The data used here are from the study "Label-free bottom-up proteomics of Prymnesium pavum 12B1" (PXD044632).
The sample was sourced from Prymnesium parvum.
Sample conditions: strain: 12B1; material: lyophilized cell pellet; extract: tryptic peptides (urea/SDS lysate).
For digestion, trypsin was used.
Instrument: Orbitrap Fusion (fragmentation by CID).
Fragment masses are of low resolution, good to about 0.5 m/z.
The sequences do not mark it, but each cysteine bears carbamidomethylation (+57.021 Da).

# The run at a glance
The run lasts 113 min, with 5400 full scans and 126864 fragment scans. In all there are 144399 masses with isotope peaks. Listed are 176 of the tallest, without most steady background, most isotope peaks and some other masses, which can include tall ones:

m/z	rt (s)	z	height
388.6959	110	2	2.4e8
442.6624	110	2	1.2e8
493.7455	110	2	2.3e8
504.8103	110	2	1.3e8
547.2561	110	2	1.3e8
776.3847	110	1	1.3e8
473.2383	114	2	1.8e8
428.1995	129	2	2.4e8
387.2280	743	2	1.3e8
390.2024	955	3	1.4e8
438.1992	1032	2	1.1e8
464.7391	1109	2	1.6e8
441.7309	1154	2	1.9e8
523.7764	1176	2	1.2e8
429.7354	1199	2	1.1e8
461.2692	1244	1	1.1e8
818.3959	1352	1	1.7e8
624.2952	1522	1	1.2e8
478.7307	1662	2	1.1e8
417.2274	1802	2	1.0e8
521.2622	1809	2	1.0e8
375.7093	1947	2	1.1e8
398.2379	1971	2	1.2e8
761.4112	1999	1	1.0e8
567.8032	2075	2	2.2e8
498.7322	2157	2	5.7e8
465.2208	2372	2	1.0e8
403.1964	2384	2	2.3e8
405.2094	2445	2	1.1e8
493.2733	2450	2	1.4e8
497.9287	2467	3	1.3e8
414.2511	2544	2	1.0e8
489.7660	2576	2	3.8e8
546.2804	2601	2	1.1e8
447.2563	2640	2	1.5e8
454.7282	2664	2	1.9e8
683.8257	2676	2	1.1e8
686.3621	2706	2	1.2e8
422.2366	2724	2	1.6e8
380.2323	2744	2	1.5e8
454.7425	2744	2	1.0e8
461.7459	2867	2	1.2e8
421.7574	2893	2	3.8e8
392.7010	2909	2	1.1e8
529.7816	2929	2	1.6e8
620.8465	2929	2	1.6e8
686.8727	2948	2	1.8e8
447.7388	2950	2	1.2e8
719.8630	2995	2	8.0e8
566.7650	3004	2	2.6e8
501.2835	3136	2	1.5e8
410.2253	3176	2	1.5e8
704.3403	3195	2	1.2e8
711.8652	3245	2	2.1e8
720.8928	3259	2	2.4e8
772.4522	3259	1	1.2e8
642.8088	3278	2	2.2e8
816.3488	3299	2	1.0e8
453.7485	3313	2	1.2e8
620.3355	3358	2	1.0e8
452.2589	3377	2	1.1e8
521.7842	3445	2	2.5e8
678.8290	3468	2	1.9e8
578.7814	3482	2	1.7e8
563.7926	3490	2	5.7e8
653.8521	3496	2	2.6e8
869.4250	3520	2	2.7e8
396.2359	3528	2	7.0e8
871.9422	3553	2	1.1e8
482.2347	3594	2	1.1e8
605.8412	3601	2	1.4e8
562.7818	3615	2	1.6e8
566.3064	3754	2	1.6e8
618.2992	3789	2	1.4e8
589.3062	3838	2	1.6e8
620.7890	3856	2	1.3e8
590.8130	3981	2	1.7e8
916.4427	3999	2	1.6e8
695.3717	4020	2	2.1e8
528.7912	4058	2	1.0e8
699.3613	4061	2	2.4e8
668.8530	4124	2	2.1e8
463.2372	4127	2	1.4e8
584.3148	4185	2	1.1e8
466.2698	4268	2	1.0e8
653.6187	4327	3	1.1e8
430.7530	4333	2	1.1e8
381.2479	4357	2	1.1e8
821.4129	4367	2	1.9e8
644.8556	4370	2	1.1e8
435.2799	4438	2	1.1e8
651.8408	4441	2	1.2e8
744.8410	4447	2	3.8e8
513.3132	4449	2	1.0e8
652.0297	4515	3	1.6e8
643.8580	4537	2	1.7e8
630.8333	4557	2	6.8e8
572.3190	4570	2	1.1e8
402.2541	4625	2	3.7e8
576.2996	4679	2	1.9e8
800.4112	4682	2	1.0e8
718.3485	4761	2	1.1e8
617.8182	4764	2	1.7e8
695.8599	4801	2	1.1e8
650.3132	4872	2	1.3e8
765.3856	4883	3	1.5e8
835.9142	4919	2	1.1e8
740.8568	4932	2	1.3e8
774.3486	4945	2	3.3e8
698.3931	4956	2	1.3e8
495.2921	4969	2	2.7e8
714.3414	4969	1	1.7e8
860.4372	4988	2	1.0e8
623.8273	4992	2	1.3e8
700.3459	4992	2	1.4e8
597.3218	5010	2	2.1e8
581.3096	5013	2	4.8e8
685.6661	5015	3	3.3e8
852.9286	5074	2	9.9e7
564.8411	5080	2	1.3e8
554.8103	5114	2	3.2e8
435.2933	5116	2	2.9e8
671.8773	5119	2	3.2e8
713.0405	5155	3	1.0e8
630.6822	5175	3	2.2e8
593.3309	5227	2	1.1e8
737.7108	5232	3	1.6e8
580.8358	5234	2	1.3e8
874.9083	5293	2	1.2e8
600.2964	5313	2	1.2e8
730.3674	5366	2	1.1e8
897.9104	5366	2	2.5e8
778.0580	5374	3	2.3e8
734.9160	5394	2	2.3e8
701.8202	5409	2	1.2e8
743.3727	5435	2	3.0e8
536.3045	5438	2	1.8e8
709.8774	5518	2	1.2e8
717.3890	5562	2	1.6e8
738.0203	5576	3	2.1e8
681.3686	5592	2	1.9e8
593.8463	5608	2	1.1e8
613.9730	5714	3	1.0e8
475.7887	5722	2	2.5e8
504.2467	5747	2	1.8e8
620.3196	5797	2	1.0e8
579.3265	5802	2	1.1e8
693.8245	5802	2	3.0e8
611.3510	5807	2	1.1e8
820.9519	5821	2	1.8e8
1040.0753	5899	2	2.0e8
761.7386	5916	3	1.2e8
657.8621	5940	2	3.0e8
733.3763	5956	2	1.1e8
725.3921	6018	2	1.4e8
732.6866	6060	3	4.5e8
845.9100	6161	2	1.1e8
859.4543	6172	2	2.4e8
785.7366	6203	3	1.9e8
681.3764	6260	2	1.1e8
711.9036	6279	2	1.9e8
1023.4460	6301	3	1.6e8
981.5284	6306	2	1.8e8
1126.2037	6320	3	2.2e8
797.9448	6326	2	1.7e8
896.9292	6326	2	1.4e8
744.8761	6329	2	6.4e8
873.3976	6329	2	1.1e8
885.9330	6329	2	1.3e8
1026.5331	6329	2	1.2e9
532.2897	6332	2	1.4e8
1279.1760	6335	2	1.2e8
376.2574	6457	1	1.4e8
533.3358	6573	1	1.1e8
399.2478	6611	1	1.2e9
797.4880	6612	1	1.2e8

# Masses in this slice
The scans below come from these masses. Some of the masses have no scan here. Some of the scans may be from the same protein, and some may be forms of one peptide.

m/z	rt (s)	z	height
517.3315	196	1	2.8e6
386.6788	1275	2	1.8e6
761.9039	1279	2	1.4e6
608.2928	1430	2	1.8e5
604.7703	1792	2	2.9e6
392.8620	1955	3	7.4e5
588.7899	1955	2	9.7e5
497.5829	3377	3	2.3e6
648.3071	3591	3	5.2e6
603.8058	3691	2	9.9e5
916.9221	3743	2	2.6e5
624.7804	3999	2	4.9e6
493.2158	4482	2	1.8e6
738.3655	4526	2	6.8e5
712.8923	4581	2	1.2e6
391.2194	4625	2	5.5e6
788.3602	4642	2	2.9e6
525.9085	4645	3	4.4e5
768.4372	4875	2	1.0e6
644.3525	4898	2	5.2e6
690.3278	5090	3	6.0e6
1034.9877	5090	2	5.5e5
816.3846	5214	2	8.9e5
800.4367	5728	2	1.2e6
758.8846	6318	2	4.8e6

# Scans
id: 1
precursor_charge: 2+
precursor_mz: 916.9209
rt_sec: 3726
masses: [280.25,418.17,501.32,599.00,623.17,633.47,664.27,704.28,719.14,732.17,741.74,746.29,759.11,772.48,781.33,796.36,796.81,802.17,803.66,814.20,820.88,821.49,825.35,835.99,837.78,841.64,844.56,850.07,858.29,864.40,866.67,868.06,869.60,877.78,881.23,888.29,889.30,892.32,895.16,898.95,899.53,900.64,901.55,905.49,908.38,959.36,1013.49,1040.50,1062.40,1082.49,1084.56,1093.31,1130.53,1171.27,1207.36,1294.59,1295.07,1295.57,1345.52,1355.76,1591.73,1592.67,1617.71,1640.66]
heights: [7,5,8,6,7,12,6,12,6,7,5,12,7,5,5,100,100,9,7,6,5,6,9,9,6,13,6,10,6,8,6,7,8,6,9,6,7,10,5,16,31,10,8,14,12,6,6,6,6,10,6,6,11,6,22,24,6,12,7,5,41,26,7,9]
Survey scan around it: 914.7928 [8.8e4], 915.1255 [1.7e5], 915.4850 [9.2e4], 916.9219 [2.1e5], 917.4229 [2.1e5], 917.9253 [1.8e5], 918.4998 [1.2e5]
Assignments: [(418.17, "y4"), (633.47, "y7"), (704.28, "y8"), (796.36, "y16++"), (1013.49, "b9-NH3"), (1207.36, "y12"), (1294.59, "y13"), (1591.73, "y16"), (1592.67, "y16 isotope"), (1640.66, "b17-H2O")]
Proposed sequence: LQPSLSDCEVASGADGAR, 99%
From: Nudix hydrolase domain-containing protein (AB1Y20_000081, A0AB34K7Y6)

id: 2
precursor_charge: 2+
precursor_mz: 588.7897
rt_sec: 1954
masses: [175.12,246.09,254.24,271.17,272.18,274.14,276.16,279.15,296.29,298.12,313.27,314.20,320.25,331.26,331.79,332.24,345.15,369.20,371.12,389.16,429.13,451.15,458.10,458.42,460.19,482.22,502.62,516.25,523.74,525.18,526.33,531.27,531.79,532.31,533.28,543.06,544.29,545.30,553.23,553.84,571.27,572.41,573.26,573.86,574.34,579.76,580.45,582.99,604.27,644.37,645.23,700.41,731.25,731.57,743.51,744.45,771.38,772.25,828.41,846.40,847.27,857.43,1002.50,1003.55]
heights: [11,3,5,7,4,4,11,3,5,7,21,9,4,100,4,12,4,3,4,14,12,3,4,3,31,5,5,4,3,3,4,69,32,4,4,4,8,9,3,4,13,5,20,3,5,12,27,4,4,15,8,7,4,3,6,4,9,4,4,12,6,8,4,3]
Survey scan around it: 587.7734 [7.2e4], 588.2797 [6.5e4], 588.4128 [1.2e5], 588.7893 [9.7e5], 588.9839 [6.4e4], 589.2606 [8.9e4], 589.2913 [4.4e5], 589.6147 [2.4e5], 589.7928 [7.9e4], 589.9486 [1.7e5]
Assignments: [(175.12, "y1"), (276.16, "b2"), (313.27, "y2-H2O"), (331.26, "y2"), (371.12, "b3-H2O"), (389.16, "b3"), (460.19, "b4"), (516.25, "y4-NH3"), (531.27, "y9++"), (533.28, "y4"), (545.30, "a5"), (573.26, "b5"), (579.76, "precursor-H2O++"), (604.27, "y5"), (644.37, "b6"), (645.23, "b6 isotope"), (700.41, "y6-NH3"), (771.38, "y7-NH3"), (772.25, "y7-NH3 isotope"), (828.41, "b8-H2O"), (846.40, "b8"), (847.27, "b8 isotope"), (1002.50, "b9"), (1003.55, "b9 isotope")]
Proposed sequence: DCIAIASDRR, 99%
From: Proteasome subunit beta (AB1Y20_004727, A0AB34IX47)

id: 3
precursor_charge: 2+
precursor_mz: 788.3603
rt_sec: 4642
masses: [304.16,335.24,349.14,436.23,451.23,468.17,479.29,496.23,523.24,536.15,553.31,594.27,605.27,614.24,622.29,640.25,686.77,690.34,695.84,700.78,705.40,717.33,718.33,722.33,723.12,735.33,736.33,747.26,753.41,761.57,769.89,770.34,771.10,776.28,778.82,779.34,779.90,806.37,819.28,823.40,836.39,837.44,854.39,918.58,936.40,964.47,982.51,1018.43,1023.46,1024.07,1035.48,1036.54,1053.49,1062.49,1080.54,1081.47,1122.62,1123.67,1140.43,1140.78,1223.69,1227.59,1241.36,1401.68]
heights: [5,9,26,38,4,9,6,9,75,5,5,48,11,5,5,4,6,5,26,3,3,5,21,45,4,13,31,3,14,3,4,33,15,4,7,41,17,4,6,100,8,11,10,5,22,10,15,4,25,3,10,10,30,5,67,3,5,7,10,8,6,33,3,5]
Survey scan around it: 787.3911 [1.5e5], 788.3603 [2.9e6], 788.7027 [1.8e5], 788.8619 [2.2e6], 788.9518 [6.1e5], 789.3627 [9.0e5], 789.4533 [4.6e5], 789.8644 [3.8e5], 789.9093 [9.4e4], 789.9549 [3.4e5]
Assignments: [(335.24, "y2"), (349.14, "b3"), (436.23, "y3"), (468.17, "a4"), (479.29, "b4-NH3"), (496.23, "b4"), (523.24, "y4"), (536.15, "b5-NH3"), (553.31, "b5"), (594.27, "y5"), (605.27, "y11-H2O++"), (614.24, "y11++"), (622.29, "b6-H2O"), (640.25, "b6"), (695.84, "y12++"), (722.33, "y6"), (735.33, "b7-H2O"), (736.33, "b7-NH3"), (753.41, "b7"), (779.34, "precursor-H2O++"), (806.37, "y7-NH3"), (823.40, "y7"), (836.39, "b8-H2O"), (837.44, "b8-NH3"), (854.39, "b8"), (918.58, "y8-H2O"), (936.40, "y8"), (964.47, "b9-H2O"), (982.51, "b9"), (1023.46, "y9"), (1035.48, "b10-H2O"), (1036.54, "b10-NH3"), (1053.49, "b10"), (1062.49, "y10-H2O"), (1080.54, "y10"), (1081.47, "y10 isotope"), (1122.62, "b11-H2O"), (1140.43, "b11"), (1223.69, "b12-H2O"), (1227.59, "y11"), (1401.68, "b13")]
Proposed sequence: ANYFGSLTQASTCR, 99%
From: inositol-3-phosphate synthase (AB1Y20_023734, A0AB34JEP3)

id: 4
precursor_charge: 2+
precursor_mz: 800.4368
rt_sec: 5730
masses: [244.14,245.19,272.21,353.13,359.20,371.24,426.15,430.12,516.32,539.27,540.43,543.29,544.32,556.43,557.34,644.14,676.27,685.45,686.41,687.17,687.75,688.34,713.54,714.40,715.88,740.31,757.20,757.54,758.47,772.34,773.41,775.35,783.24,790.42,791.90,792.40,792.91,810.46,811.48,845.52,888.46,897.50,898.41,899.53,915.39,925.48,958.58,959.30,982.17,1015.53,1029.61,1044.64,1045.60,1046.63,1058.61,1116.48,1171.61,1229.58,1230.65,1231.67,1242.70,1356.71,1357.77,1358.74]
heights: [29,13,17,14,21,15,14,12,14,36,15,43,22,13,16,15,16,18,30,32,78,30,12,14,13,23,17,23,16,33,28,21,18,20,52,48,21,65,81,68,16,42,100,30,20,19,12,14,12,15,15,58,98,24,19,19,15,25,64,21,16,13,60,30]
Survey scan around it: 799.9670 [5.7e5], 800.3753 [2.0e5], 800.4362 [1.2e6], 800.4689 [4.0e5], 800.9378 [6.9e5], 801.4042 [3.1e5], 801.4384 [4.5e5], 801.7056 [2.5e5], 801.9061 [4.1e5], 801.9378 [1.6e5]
Assignments: [(244.14, "y2 or a3"), (272.21, "b3"), (353.13, "b4-H2O"), (359.20, "y3"), (371.24, "b4"), (430.12, "y4"), (539.27, "b6-NH3"), (540.43, "b6-NH3 isotope"), (543.29, "y5"), (556.43, "b6"), (686.41, "b7-NH3"), (713.54, "y7"), (772.34, "b8-H2O or y15++"), (790.42, "b8"), (791.90, "precursor-H2O++"), (810.46, "y8"), (897.50, "y9"), (1044.64, "y10"), (1229.58, "y12"), (1356.71, "b14")]
Proposed sequence: GITVNAFSPGLIADPK, 99%
From: protochlorophyllide reductase (AB1Y20_010278, A0AB34K7H8)

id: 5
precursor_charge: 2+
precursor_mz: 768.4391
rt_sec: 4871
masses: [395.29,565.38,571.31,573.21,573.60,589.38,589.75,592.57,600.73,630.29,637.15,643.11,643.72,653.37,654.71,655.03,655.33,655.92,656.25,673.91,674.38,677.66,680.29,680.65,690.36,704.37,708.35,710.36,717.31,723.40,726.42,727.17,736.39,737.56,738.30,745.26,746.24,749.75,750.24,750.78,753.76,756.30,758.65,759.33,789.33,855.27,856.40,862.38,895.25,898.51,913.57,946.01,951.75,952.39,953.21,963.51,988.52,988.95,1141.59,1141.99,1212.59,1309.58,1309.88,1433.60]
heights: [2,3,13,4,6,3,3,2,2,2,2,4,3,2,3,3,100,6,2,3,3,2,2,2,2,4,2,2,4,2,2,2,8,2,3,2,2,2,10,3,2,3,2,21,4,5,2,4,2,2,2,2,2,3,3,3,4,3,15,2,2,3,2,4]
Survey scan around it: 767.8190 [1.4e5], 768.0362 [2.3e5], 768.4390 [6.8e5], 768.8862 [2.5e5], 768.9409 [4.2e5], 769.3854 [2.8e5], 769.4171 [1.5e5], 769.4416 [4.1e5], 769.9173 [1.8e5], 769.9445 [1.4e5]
Assignments: [(395.29, "b4"), (571.31, "y11++"), (573.21, "y5"), (655.33, "y13++"), (674.38, "y6"), (745.26, "y7"), (759.33, "precursor-H2O++"), (862.38, "b9"), (963.51, "b10"), (1141.59, "y11"), (1212.59, "y12"), (1309.58, "y13")]
Proposed sequence: LIPAPGELATPVTTR, 90%
From: Selenoprotein O (AB1Y20_014375, A0AB34IES9)

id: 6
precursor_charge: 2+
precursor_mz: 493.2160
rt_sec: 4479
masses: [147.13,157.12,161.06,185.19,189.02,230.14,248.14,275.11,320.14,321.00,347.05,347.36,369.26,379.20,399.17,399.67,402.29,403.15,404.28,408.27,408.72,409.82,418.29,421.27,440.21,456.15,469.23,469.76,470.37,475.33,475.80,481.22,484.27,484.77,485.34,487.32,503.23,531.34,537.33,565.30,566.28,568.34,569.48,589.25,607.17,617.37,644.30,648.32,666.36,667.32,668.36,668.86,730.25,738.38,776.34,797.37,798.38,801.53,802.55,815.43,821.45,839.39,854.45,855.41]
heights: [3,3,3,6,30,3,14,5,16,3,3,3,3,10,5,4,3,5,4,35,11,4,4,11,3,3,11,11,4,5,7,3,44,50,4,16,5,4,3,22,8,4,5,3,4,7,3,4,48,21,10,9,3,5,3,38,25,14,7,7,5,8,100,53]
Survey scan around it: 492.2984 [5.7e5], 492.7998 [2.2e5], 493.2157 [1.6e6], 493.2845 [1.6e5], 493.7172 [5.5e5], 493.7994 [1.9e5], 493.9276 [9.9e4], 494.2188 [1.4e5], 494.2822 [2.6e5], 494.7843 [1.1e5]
Assignments: [(147.13, "y1"), (161.06, "a2"), (189.02, "b2"), (230.14, "y2-H2O"), (248.14, "y2"), (320.14, "b3"), (379.20, "y3"), (399.17, "y6++"), (403.15, "b4-H2O"), (421.27, "b4"), (484.27, "precursor-H2O++"), (565.30, "y4"), (566.28, "y4 isotope"), (589.25, "b5-H2O"), (607.17, "b5"), (648.32, "y5-H2O"), (666.36, "y5"), (667.32, "y5 isotope"), (738.38, "b6"), (797.37, "y6"), (798.38, "y6 isotope"), (839.39, "b7"), (854.45, "y7"), (855.41, "y7 isotope")]
Proposed sequence: MGMTWMTK, 99%
From: inositol-3-phosphate synthase (AB1Y20_023734, A0AB34JEP3)

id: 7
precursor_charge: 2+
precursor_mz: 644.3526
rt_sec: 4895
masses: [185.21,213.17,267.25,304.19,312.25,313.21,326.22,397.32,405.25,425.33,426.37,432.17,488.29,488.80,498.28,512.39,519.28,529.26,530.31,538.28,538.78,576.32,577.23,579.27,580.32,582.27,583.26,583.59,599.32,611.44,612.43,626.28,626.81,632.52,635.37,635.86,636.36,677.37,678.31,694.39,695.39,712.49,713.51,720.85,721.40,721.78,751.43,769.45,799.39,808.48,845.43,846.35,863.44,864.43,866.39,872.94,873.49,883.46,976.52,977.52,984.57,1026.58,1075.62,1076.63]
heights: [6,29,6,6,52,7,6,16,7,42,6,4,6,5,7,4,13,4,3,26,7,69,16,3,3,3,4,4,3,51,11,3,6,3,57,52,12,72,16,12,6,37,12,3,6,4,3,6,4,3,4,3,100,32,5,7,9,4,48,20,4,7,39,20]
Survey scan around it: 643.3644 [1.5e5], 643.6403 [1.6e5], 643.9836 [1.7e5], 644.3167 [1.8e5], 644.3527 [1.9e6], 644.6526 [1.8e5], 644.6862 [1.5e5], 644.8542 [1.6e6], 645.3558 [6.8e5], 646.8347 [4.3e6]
Assignments: [(185.21, "a2"), (213.17, "b2"), (304.19, "y2"), (312.25, "b3"), (397.32, "a4"), (405.25, "y3"), (425.33, "b4"), (426.37, "b4 isotope"), (488.80, "y8++"), (519.28, "y4"), (538.28, "y9++"), (576.32, "y5"), (577.23, "y5 isotope"), (611.44, "b5"), (612.43, "b5 isotope"), (635.37, "precursor-H2O++"), (677.37, "y6"), (678.31, "y6 isotope"), (694.39, "b6-H2O"), (695.39, "b6-H2O isotope"), (712.49, "b6"), (713.51, "b6 isotope"), (751.43, "b7-H2O"), (769.45, "b7"), (845.43, "y7-H2O"), (863.44, "y7"), (864.43, "y7 isotope"), (883.46, "b8"), (976.52, "y8"), (977.52, "y8 isotope"), (984.57, "b9"), (1075.62, "y9"), (1076.63, "y9 isotope")]
Proposed sequence: VIVLWTGNTER, 99%
From: inositol-3-phosphate synthase (AB1Y20_023734, A0AB34JEP3)

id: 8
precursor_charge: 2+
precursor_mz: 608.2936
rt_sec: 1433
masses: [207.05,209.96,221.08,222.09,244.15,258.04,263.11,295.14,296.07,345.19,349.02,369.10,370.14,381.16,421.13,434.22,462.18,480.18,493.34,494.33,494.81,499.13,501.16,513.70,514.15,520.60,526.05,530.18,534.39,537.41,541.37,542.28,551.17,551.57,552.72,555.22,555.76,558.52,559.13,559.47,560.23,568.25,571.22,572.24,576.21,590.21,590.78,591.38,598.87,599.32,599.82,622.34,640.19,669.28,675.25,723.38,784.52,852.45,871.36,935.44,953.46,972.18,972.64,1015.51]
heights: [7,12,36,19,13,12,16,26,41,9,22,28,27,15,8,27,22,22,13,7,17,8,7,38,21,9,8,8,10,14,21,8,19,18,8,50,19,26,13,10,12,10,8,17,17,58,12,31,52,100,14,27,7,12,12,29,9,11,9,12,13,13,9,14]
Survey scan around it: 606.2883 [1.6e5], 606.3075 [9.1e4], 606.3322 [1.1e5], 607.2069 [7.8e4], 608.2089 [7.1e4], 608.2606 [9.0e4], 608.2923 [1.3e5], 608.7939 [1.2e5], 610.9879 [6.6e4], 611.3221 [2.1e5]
Assignments: [(244.15, "y2"), (258.04, "b3"), (345.19, "b4"), (541.37, "y5"), (542.28, "y5 isotope"), (599.32, "precursor-H2O++"), (669.28, "y7"), (675.25, "b8"), (784.52, "y8"), (871.36, "y9"), (1015.51, "y11")]
Proposed sequence: LSGSSDGAPAEPK, 99%
From: Clathrin heavy chain (AB1Y20_022690, A0AB34JH13)

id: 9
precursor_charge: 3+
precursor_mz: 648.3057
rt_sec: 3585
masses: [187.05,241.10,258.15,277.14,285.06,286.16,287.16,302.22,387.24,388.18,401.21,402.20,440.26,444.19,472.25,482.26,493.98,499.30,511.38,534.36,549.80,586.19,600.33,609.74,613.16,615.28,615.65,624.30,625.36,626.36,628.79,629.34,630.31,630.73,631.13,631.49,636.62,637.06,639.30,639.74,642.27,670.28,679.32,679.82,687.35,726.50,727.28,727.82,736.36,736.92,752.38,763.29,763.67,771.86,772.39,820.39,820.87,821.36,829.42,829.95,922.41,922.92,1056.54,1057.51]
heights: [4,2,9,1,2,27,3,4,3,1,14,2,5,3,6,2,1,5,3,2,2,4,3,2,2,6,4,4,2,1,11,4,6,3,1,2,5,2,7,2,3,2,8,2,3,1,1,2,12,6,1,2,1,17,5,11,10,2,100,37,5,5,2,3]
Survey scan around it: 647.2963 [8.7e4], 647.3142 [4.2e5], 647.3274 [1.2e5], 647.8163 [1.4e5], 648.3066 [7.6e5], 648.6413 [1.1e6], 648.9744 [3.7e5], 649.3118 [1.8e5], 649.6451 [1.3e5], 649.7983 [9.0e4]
Assignments: [(258.15, "a2"), (286.16, "b2"), (401.21, "b3"), (402.20, "b3 isotope"), (440.26, "y4"), (472.25, "b4"), (511.38, "y5"), (586.19, "b5"), (600.33, "y11++"), (624.30, "y6"), (625.36, "y6 isotope"), (628.79, "y12++"), (679.32, "y13++"), (687.35, "b6"), (736.36, "y14++"), (771.86, "y15++ or b15-H2O++"), (820.39, "y16-H2O++"), (829.42, "y16++"), (922.41, "y17++")]
Proposed sequence: VWDANTGTCSQVLAGHAR, 99%
From: Guanine nucleotide-binding protein subunit beta-like protein (AB1Y20_014234, A0AB34ID48)

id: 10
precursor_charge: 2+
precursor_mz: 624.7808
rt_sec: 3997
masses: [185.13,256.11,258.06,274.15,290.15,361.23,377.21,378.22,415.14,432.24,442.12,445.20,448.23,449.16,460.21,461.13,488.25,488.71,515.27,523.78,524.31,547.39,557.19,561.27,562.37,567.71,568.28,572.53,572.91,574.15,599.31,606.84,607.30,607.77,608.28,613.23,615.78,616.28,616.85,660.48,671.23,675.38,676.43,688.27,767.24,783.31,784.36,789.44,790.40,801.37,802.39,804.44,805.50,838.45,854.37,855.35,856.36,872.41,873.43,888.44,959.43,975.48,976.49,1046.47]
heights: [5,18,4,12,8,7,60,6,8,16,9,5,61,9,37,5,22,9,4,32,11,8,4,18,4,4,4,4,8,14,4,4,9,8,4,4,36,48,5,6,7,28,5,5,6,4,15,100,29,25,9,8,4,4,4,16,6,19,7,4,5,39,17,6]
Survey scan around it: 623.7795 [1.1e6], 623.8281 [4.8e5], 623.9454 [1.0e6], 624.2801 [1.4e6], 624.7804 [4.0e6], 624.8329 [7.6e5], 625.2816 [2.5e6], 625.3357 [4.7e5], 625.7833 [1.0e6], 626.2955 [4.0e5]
Assignments: [(185.13, "b2-H2O"), (256.11, "b3-H2O"), (274.15, "b3"), (290.15, "y2"), (377.21, "y3"), (378.22, "y3 isotope"), (432.24, "a4"), (442.12, "b4-H2O"), (448.23, "y4"), (449.16, "y4 isotope"), (460.21, "b4"), (461.13, "b4 isotope"), (488.25, "y8++"), (523.78, "y9++"), (557.19, "b5-NH3"), (561.27, "y5"), (562.37, "y5 isotope"), (574.15, "b5"), (615.78, "precursor-H2O++"), (671.23, "b6-NH3"), (675.38, "y6"), (676.43, "y6 isotope"), (688.27, "b6"), (783.31, "b7-H2O"), (784.36, "b7-NH3"), (789.44, "y7"), (790.40, "y7 isotope"), (801.37, "b7"), (802.39, "b7 isotope"), (854.37, "b8-H2O"), (855.35, "b8-NH3"), (856.36, "b8-NH3 isotope"), (872.41, "b8"), (873.43, "b8 isotope"), (959.43, "b9"), (975.48, "y8"), (976.49, "y8 isotope")]
Proposed sequence: DSAWNNLASDR, 99%
From: Guanine nucleotide-binding protein subunit beta-like protein (AB1Y20_014234, A0AB34ID48)

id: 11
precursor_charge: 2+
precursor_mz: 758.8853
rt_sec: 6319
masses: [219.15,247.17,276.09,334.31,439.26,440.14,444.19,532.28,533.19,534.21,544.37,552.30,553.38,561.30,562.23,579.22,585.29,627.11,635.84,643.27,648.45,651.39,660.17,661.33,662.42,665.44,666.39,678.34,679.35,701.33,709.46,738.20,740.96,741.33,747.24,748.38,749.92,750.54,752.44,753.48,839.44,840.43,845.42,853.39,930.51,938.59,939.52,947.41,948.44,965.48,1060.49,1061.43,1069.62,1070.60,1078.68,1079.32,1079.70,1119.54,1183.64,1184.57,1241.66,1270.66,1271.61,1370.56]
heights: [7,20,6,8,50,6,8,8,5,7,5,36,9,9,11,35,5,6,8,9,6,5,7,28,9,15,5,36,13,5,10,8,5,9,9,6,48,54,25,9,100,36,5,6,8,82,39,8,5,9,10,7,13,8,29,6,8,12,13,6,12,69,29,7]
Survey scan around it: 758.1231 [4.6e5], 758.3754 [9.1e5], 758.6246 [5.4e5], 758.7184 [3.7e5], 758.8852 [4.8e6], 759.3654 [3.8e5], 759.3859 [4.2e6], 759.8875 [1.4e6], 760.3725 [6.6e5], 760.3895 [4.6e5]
Assignments: [(219.15, "a2"), (247.17, "b2"), (276.09, "y2"), (334.31, "b3"), (439.26, "y3"), (440.14, "y3 isotope"), (552.30, "y4"), (553.38, "y4 isotope"), (561.30, "b5-H2O"), (562.23, "b5-NH3"), (579.22, "b5"), (635.84, "y11++"), (648.45, "y5-NH3"), (661.33, "b6-NH3"), (662.42, "b6-NH3 isotope"), (665.44, "y5"), (666.39, "y5 isotope"), (678.34, "b6"), (679.35, "b6 isotope"), (709.46, "y12++"), (749.92, "precursor-H2O++"), (752.44, "y6"), (753.48, "y6 isotope"), (839.44, "y7"), (840.43, "y7 isotope"), (938.59, "y8"), (939.52, "y8 isotope"), (947.41, "b9-H2O"), (965.48, "b9"), (1060.49, "b10-H2O"), (1061.43, "b10-H2O isotope"), (1069.62, "y9"), (1070.60, "y9 isotope"), (1078.68, "b10"), (1183.64, "y10"), (1184.57, "y10 isotope"), (1241.66, "b11"), (1270.66, "y11"), (1271.61, "y11 isotope"), (1370.56, "b12")]
Proposed sequence: VFSNMVSSLLYEK, 99%
From: Proteasome subunit beta (AB1Y20_004727, A0AB34IX47)

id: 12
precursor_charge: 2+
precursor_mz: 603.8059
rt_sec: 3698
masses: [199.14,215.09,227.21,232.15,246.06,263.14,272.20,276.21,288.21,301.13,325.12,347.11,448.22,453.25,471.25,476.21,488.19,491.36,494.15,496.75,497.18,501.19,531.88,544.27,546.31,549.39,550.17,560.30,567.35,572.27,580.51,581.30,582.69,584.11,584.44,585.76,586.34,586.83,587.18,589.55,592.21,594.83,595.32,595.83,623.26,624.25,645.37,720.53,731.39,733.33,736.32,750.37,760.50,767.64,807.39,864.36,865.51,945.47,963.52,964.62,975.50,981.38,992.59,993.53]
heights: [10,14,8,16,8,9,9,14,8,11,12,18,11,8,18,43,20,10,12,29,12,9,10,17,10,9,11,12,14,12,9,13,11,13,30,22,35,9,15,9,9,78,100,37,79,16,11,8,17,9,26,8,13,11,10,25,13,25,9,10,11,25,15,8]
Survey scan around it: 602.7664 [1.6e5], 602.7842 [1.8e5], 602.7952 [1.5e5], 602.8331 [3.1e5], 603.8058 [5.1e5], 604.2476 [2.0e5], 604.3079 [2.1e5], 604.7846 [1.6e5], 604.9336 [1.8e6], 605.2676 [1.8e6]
Assignments: [(215.09, "b2"), (232.15, "y2"), (325.12, "b3-H2O"), (347.11, "y3"), (453.25, "b4-H2O"), (471.25, "b4"), (476.21, "y4"), (496.75, "y8++"), (567.35, "b5-NH3"), (584.44, "b5"), (594.83, "precursor-H2O++"), (623.26, "y5"), (624.25, "y5 isotope"), (731.39, "b6"), (736.32, "y6"), (864.36, "y7"), (865.51, "y7 isotope"), (975.50, "b8"), (992.59, "y8"), (993.53, "y8 isotope")]
Proposed sequence: LTQQLFEDGR, 99%
From: Nudix hydrolase domain-containing protein (AB1Y20_000081, A0AB34K7Y6)

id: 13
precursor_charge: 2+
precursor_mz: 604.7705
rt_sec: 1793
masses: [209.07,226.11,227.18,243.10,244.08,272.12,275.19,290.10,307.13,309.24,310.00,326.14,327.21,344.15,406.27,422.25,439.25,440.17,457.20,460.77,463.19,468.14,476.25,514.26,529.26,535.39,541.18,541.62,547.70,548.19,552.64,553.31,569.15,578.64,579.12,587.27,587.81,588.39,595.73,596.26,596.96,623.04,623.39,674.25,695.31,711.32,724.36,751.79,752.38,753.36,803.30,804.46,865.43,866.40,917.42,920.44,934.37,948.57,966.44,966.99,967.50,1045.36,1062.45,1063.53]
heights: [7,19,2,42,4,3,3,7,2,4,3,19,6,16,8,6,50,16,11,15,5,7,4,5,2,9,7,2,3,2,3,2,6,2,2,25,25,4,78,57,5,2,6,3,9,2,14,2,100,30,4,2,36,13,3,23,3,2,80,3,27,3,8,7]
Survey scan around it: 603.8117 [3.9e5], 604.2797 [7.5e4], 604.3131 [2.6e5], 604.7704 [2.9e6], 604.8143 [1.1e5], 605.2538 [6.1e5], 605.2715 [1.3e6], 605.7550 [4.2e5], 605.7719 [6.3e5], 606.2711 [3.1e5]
Assignments: [(226.11, "b2-NH3"), (243.10, "b2"), (275.19, "y2"), (326.14, "b3-H2O"), (344.15, "b3"), (406.27, "y3"), (439.25, "b4-H2O"), (457.20, "b4"), (514.26, "b5"), (535.39, "y4"), (595.73, "precursor-H2O++"), (674.25, "b6"), (695.31, "y5"), (752.38, "y6"), (753.36, "y6 isotope"), (803.30, "b7"), (804.46, "b7 isotope"), (865.43, "y7"), (866.40, "y7 isotope"), (917.42, "b8-NH3"), (934.37, "b8"), (966.44, "y8"), (1045.36, "b9-NH3"), (1062.45, "b9")]
Proposed sequence: NQTIGCEMQK, 99%
From: Proteasome subunit beta (AB1Y20_004727, A0AB34IX47)

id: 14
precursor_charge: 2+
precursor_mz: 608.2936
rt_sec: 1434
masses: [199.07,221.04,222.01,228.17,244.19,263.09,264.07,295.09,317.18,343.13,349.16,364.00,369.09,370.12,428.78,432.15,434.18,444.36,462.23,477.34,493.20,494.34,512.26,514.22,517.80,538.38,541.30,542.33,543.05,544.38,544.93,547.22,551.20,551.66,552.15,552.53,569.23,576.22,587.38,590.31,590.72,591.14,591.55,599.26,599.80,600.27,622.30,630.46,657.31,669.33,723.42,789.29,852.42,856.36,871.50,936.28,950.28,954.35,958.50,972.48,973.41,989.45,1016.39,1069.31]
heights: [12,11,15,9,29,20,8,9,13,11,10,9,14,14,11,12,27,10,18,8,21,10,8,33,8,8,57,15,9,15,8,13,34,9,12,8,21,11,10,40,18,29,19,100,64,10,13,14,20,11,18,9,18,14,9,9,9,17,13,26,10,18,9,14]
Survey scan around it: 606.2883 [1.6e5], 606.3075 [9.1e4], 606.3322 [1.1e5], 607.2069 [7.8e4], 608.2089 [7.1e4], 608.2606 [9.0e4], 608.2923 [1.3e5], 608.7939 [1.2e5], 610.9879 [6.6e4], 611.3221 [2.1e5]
The same precursor as scan 8 and at about the same time. Shared peaks include scan 8's y2, y5, y7 and y9.
Assignments: [(244.19, "y2"), (317.18, "a4"), (432.15, "b5"), (444.36, "y4"), (541.30, "y5"), (542.33, "y5 isotope"), (547.22, "b6"), (599.26, "precursor-H2O++"), (657.31, "b8-H2O"), (669.33, "y7"), (871.50, "y9"), (954.35, "b11-H2O"), (958.50, "y10"), (972.48, "b11"), (973.41, "b11 isotope"), (1069.31, "b12")]
Proposed sequence: LSGSSDGAPAEPK, 99%
From: Clathrin heavy chain (AB1Y20_022690, A0AB34JH13)

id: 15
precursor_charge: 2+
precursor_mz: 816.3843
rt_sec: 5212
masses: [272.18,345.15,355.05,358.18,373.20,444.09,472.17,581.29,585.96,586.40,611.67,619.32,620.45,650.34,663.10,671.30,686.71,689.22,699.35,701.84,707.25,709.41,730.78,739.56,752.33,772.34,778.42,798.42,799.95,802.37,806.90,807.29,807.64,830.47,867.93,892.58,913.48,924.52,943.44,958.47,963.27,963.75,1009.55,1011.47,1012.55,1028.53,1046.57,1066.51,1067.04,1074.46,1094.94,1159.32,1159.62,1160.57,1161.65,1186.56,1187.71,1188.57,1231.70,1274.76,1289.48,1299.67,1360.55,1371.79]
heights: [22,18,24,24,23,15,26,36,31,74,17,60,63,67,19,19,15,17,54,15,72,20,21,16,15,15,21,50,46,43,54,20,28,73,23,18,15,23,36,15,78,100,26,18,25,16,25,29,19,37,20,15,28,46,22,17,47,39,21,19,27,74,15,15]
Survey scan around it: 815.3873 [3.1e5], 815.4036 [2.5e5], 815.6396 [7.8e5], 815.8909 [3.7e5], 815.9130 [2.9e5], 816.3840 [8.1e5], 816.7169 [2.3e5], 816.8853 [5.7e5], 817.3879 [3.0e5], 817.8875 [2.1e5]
Assignments: [(272.18, "y2"), (472.17, "y8++"), (586.40, "y5"), (650.34, "y11++"), (671.30, "b6-H2O"), (689.22, "b6"), (699.35, "y6"), (707.25, "y12++"), (802.37, "b7"), (806.90, "precursor-H2O++"), (830.47, "y7"), (943.44, "y8"), (1028.53, "b9-H2O"), (1046.57, "b9"), (1074.46, "y9"), (1231.70, "b11"), (1299.67, "y11"), (1360.55, "b12")]
Proposed sequence: SMNPQMIMLGQEPR, 99%
From: MPN domain-containing protein (AB1Y20_019653, A0AB34JVQ8)

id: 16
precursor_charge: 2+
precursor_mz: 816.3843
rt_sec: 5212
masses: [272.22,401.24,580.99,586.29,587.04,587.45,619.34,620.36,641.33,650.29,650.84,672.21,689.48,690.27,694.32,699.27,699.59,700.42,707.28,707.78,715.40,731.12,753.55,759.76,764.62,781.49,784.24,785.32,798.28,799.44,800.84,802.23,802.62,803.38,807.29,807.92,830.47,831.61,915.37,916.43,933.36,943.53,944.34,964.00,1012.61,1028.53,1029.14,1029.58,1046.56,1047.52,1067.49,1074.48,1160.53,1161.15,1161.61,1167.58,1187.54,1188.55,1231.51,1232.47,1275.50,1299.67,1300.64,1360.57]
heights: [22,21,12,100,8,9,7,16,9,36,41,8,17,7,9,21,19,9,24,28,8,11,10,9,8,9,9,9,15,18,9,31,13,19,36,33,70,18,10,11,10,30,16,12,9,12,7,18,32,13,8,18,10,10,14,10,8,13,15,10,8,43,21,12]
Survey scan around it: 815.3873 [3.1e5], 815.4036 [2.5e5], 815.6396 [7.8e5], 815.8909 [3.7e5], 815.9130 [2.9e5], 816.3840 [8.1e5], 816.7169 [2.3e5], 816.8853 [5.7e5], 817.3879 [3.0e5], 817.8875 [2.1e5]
Same precursor as scan 15 and at about the same time. Shared peaks include that scan's y5, y6, y7, y8, y9, y11, y11++ and y12++.
Assignments: [(272.22, "y2"), (401.24, "y3"), (586.29, "y5"), (650.29, "y11++"), (672.21, "b6-NH3"), (699.27, "y6"), (707.28, "y12++"), (802.23, "b7"), (807.29, "precursor-H2O++"), (830.47, "y7"), (831.61, "y7 isotope"), (915.37, "b8-H2O"), (916.43, "b8-NH3"), (933.36, "b8"), (943.53, "y8"), (944.34, "y8 isotope"), (1028.53, "b9-H2O"), (1046.56, "b9"), (1047.52, "b9 isotope"), (1074.48, "y9"), (1231.51, "b11"), (1232.47, "b11 isotope"), (1299.67, "y11"), (1300.64, "y11 isotope"), (1360.57, "b12")]
Proposed sequence: SMNPQMIMLGQEPR, 99%
From: MPN domain-containing protein (AB1Y20_019653, A0AB34JVQ8)

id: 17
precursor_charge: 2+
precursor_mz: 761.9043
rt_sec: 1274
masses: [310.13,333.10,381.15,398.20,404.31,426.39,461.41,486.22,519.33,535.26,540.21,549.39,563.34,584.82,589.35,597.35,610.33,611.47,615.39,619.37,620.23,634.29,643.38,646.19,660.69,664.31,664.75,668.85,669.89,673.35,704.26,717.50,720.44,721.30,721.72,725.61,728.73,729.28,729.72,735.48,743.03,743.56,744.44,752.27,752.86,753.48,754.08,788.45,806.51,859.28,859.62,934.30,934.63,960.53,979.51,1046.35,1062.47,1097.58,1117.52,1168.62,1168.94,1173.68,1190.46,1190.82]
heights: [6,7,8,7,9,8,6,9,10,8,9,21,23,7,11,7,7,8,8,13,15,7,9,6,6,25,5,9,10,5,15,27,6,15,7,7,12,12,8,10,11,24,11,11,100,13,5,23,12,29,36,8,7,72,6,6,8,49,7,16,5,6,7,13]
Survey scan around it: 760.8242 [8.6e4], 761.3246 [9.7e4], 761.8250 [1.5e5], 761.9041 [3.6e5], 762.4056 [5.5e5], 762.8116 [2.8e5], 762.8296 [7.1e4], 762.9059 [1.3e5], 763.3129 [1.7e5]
Assignments: [(333.10, "y3"), (426.39, "b5"), (461.41, "y4"), (549.39, "y10++"), (563.34, "b6"), (584.82, "y11++"), (589.35, "y5"), (611.47, "y12-H2O++"), (664.31, "b7"), (669.89, "y13++"), (717.50, "y6 or b8-H2O"), (735.48, "b8"), (752.86, "precursor-H2O++"), (788.45, "y7"), (806.51, "b9"), (859.62, "y8"), (934.63, "b10"), (960.53, "y9"), (1062.47, "b11"), (1097.58, "y10"), (1168.62, "y11"), (1173.68, "b12-NH3"), (1190.82, "b12")]
Proposed sequence: ALVAAHTAAQQQSAR, 99%
From: Guanine nucleotide-binding protein subunit beta-like protein (AB1Y20_014234, A0AB34ID48)

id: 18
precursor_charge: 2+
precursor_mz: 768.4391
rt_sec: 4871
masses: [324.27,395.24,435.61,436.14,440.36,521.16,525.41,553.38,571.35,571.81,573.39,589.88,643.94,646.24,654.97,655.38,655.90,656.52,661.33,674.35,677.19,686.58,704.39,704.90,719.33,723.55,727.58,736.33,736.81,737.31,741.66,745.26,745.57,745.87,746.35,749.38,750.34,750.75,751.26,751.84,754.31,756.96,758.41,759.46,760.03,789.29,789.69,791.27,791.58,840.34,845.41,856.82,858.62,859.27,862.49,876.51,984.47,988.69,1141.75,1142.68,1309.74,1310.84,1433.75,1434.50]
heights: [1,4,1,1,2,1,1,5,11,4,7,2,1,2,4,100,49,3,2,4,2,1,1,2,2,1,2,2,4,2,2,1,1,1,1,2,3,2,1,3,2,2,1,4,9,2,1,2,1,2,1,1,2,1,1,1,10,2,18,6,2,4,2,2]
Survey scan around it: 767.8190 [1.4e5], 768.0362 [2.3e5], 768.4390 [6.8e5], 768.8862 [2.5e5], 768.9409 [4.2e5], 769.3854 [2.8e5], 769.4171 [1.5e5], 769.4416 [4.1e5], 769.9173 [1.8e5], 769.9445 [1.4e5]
Same precursor as scan 5 and at about the same time. Shared peaks include that scan's b4, y5, y6, y11++, y13 and y13++.
Assignments: [(395.24, "b4"), (571.35, "y11++"), (573.39, "y5"), (655.38, "y13++"), (674.35, "y6"), (727.58, "y7-H2O"), (759.46, "precursor-H2O++"), (858.62, "y8"), (1141.75, "y11 or b12-H2O"), (1309.74, "y13")]
Proposed sequence: LIPAPGELATPVTTR, 99%
From: Selenoprotein O (AB1Y20_014375, A0AB34IES9)

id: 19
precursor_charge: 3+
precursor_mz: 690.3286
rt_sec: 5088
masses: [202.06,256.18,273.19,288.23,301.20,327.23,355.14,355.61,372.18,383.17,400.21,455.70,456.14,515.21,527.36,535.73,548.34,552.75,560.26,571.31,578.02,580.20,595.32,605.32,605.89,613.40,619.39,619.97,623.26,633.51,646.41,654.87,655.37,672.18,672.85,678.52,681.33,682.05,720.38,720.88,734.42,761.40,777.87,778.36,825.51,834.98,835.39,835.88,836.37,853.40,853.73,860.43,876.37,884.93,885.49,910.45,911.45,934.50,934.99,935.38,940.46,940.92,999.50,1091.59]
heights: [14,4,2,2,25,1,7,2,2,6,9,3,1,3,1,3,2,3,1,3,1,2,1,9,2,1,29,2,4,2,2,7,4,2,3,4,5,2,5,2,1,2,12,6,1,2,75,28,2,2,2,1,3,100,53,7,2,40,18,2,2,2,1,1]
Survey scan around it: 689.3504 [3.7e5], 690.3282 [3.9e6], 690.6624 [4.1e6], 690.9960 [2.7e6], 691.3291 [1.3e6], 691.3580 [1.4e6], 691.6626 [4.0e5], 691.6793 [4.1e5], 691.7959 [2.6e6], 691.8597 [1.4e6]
Assignments: [(202.06, "b2"), (273.19, "a3"), (301.20, "b3"), (400.21, "y3 or b4"), (515.21, "b5"), (605.32, "y10++"), (654.87, "y11++"), (720.38, "y12++"), (777.87, "y13++"), (835.39, "y14++ or b15++"), (884.93, "y15++"), (934.50, "y16++")]
Proposed sequence: SNVVDDMVNSNSIMYKPR, 90%
From: inositol-3-phosphate synthase (AB1Y20_023734, A0AB34JEP3)

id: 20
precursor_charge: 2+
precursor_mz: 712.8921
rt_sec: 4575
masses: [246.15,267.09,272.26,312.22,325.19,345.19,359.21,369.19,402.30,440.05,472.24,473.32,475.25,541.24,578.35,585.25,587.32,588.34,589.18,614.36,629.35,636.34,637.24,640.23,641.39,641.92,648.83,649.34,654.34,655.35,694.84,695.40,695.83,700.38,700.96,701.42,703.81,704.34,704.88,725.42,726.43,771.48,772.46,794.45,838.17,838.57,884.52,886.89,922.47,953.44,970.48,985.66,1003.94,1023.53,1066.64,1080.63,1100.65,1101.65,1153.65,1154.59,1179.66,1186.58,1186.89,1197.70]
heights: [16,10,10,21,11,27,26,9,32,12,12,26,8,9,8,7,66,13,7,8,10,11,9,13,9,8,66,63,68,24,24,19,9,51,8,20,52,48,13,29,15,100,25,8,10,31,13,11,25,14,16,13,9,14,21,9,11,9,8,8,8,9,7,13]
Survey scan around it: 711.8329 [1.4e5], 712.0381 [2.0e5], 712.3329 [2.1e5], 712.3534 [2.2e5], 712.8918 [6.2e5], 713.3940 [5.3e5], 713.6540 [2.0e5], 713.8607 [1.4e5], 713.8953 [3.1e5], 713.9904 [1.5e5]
Assignments: [(246.15, "y2"), (325.19, "b4"), (345.19, "y3"), (402.30, "y4"), (473.32, "y5"), (541.24, "b6"), (587.32, "y6"), (588.34, "y6 isotope"), (636.34, "b7-H2O"), (648.83, "y13++"), (654.34, "b7"), (655.35, "b7 isotope"), (700.38, "y7"), (703.81, "precursor-H2O++"), (725.42, "b8"), (726.43, "b8 isotope"), (771.48, "y8"), (772.46, "y8 isotope"), (838.57, "b9"), (884.52, "y9"), (985.66, "y10"), (1023.53, "b11"), (1080.63, "b12"), (1100.65, "y11"), (1101.65, "y11 isotope"), (1179.66, "b13")]
Proposed sequence: GAPVDTLALNAGVAR, 99%
From: protochlorophyllide reductase (AB1Y20_010278, A0AB34K7H8)

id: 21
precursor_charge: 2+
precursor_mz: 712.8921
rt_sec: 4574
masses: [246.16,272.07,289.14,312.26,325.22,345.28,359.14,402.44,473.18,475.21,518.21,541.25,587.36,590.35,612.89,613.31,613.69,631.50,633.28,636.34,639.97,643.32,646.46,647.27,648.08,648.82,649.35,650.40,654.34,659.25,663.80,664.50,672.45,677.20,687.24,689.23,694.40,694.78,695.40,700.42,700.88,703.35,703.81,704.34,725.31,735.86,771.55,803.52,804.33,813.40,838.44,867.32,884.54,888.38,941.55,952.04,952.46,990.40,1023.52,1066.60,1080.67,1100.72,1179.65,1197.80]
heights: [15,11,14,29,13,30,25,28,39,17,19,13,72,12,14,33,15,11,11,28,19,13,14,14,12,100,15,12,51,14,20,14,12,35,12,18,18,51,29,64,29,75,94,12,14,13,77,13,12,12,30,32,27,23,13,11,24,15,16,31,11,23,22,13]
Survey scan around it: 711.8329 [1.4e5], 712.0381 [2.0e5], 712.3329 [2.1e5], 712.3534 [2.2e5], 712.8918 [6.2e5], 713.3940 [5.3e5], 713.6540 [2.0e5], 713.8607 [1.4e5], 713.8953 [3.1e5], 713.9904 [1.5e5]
The same precursor as scan 20 and at about the same time. Shared peaks include that scan's y4, y5, y6, y7, y8, y9, y11 and y13++.
Assignments: [(246.16, "y2"), (325.22, "b4"), (345.28, "y3"), (402.44, "y4"), (473.18, "y5"), (541.25, "b6"), (587.36, "y6"), (636.34, "b7-H2O"), (648.82, "y13++"), (654.34, "b7"), (700.42, "y7"), (703.81, "precursor-H2O++"), (725.31, "b8"), (771.55, "y8"), (838.44, "b9"), (884.54, "y9"), (952.46, "b10"), (1023.52, "b11"), (1080.67, "b12"), (1100.72, "y11"), (1179.65, "b13")]
Proposed sequence: GAPVDTLALNAGVAR, 99%
From: protochlorophyllide reductase (AB1Y20_010278, A0AB34K7H8)

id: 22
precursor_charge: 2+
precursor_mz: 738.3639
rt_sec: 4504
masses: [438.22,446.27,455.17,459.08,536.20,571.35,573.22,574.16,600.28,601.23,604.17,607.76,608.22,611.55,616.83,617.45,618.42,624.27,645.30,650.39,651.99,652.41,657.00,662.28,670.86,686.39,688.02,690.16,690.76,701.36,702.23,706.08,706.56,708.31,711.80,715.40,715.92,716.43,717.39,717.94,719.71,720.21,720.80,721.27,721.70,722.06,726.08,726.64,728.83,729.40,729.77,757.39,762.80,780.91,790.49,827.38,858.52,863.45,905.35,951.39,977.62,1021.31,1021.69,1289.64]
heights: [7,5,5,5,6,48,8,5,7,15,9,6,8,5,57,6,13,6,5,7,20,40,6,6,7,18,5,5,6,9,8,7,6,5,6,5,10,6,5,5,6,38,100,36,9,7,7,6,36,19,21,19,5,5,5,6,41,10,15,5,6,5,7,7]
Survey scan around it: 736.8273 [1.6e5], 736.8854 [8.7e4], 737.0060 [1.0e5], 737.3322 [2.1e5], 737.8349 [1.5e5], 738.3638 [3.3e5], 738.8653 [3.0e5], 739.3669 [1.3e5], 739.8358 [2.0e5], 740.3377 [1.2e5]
Assignments: [(438.22, "b4-NH3"), (455.17, "b4"), (571.35, "y5"), (600.28, "b5-H2O"), (601.23, "b5-NH3"), (616.83, "y11++"), (618.42, "b5"), (645.30, "y12++"), (686.39, "y6"), (701.36, "b6-H2O"), (729.40, "precursor-H2O++"), (757.39, "y7"), (790.49, "b7"), (858.52, "y8"), (905.35, "b8"), (1289.64, "y12")]
Proposed sequence: WGPNYTADPVVTR, 98%
From: Nudix hydrolase domain-containing protein (AB1Y20_000081, A0AB34K7Y6)

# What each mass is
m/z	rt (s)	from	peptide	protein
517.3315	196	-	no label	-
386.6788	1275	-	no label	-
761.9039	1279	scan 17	ALVAAHTAAQQQSAR	Guanine nucleotide-binding protein subunit beta-like protein (A0AB34ID48)
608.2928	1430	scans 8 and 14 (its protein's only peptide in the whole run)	LSGSSDGAPAEPK	Clathrin heavy chain (A0AB34JH13) (rests on one peptide)
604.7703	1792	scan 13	NQTIGCEMQK	Proteasome subunit beta (A0AB34IX47)
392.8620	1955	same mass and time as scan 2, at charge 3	DCIAIASDRR	Proteasome subunit beta (A0AB34IX47)
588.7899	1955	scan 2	DCIAIASDRR	Proteasome subunit beta (A0AB34IX47)
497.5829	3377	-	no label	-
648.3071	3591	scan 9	VWDANTGTCSQVLAGHAR	Guanine nucleotide-binding protein subunit beta-like protein (A0AB34ID48)
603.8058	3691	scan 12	LTQQLFEDGR	Nudix hydrolase domain-containing protein (A0AB34K7Y6)
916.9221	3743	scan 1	LQPSLSDCEVASGADGAR	Nudix hydrolase domain-containing protein (A0AB34K7Y6)
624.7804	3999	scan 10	DSAWNNLASDR	Guanine nucleotide-binding protein subunit beta-like protein (A0AB34ID48)
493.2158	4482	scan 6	MGMTWMTK	inositol-3-phosphate synthase (A0AB34JEP3)
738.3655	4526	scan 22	WGPNYTADPVVTR	Nudix hydrolase domain-containing protein (A0AB34K7Y6)
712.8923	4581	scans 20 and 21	GAPVDTLALNAGVAR	protochlorophyllide reductase (A0AB34K7H8)
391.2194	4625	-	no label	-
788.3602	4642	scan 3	ANYFGSLTQASTCR	inositol-3-phosphate synthase (A0AB34JEP3)
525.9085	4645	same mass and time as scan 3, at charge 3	ANYFGSLTQASTCR	inositol-3-phosphate synthase (A0AB34JEP3)
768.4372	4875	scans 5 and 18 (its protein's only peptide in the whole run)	LIPAPGELATPVTTR	Selenoprotein O (A0AB34IES9) (rests on one peptide)
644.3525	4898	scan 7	VIVLWTGNTER	inositol-3-phosphate synthase (A0AB34JEP3)
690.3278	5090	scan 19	SNVVDDMVNSNSIMYKPR	inositol-3-phosphate synthase (A0AB34JEP3)
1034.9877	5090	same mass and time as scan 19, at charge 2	SNVVDDMVNSNSIMYKPR	inositol-3-phosphate synthase (A0AB34JEP3)
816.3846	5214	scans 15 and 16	SMNPQMIMLGQEPR	MPN domain-containing protein (A0AB34JVQ8)
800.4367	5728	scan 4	GITVNAFSPGLIADPK	protochlorophyllide reductase (A0AB34K7H8)
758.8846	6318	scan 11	VFSNMVSSLLYEK	Proteasome subunit beta (A0AB34IX47)

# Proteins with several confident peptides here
- Scans 1, 12 and 22: 3 peptides of Nudix hydrolase domain-containing protein (AB1Y20_000081, A0AB34K7Y6). These scans cover residues 110-122, 184-193 and 380-397 of its 531 residues.
- Scans 2, 11 and 13: 3 peptides of Proteasome subunit beta (AB1Y20_004727, A0AB34IX47). These scans cover residues 15-24, 29-38 and 83-95 of its 200 residues.
- Scans 3, 6, 7 and 19: 4 peptides of inositol-3-phosphate synthase (AB1Y20_023734, A0AB34JEP3). These scans cover residues 315-322, 328-341, 457-467 and 592-609 of its 763 residues.
- Scans 4, 20 and 21: 2 peptides of protochlorophyllide reductase (AB1Y20_010278, A0AB34K7H8). These scans cover residues 144-158 and 273-288 of its 378 residues.
- Scans 9, 10 and 17: 3 peptides of Guanine nucleotide-binding protein subunit beta-like protein (AB1Y20_014234, A0AB34ID48). These scans cover residues 6-16, 151-168 and 293-307 of its 340 residues.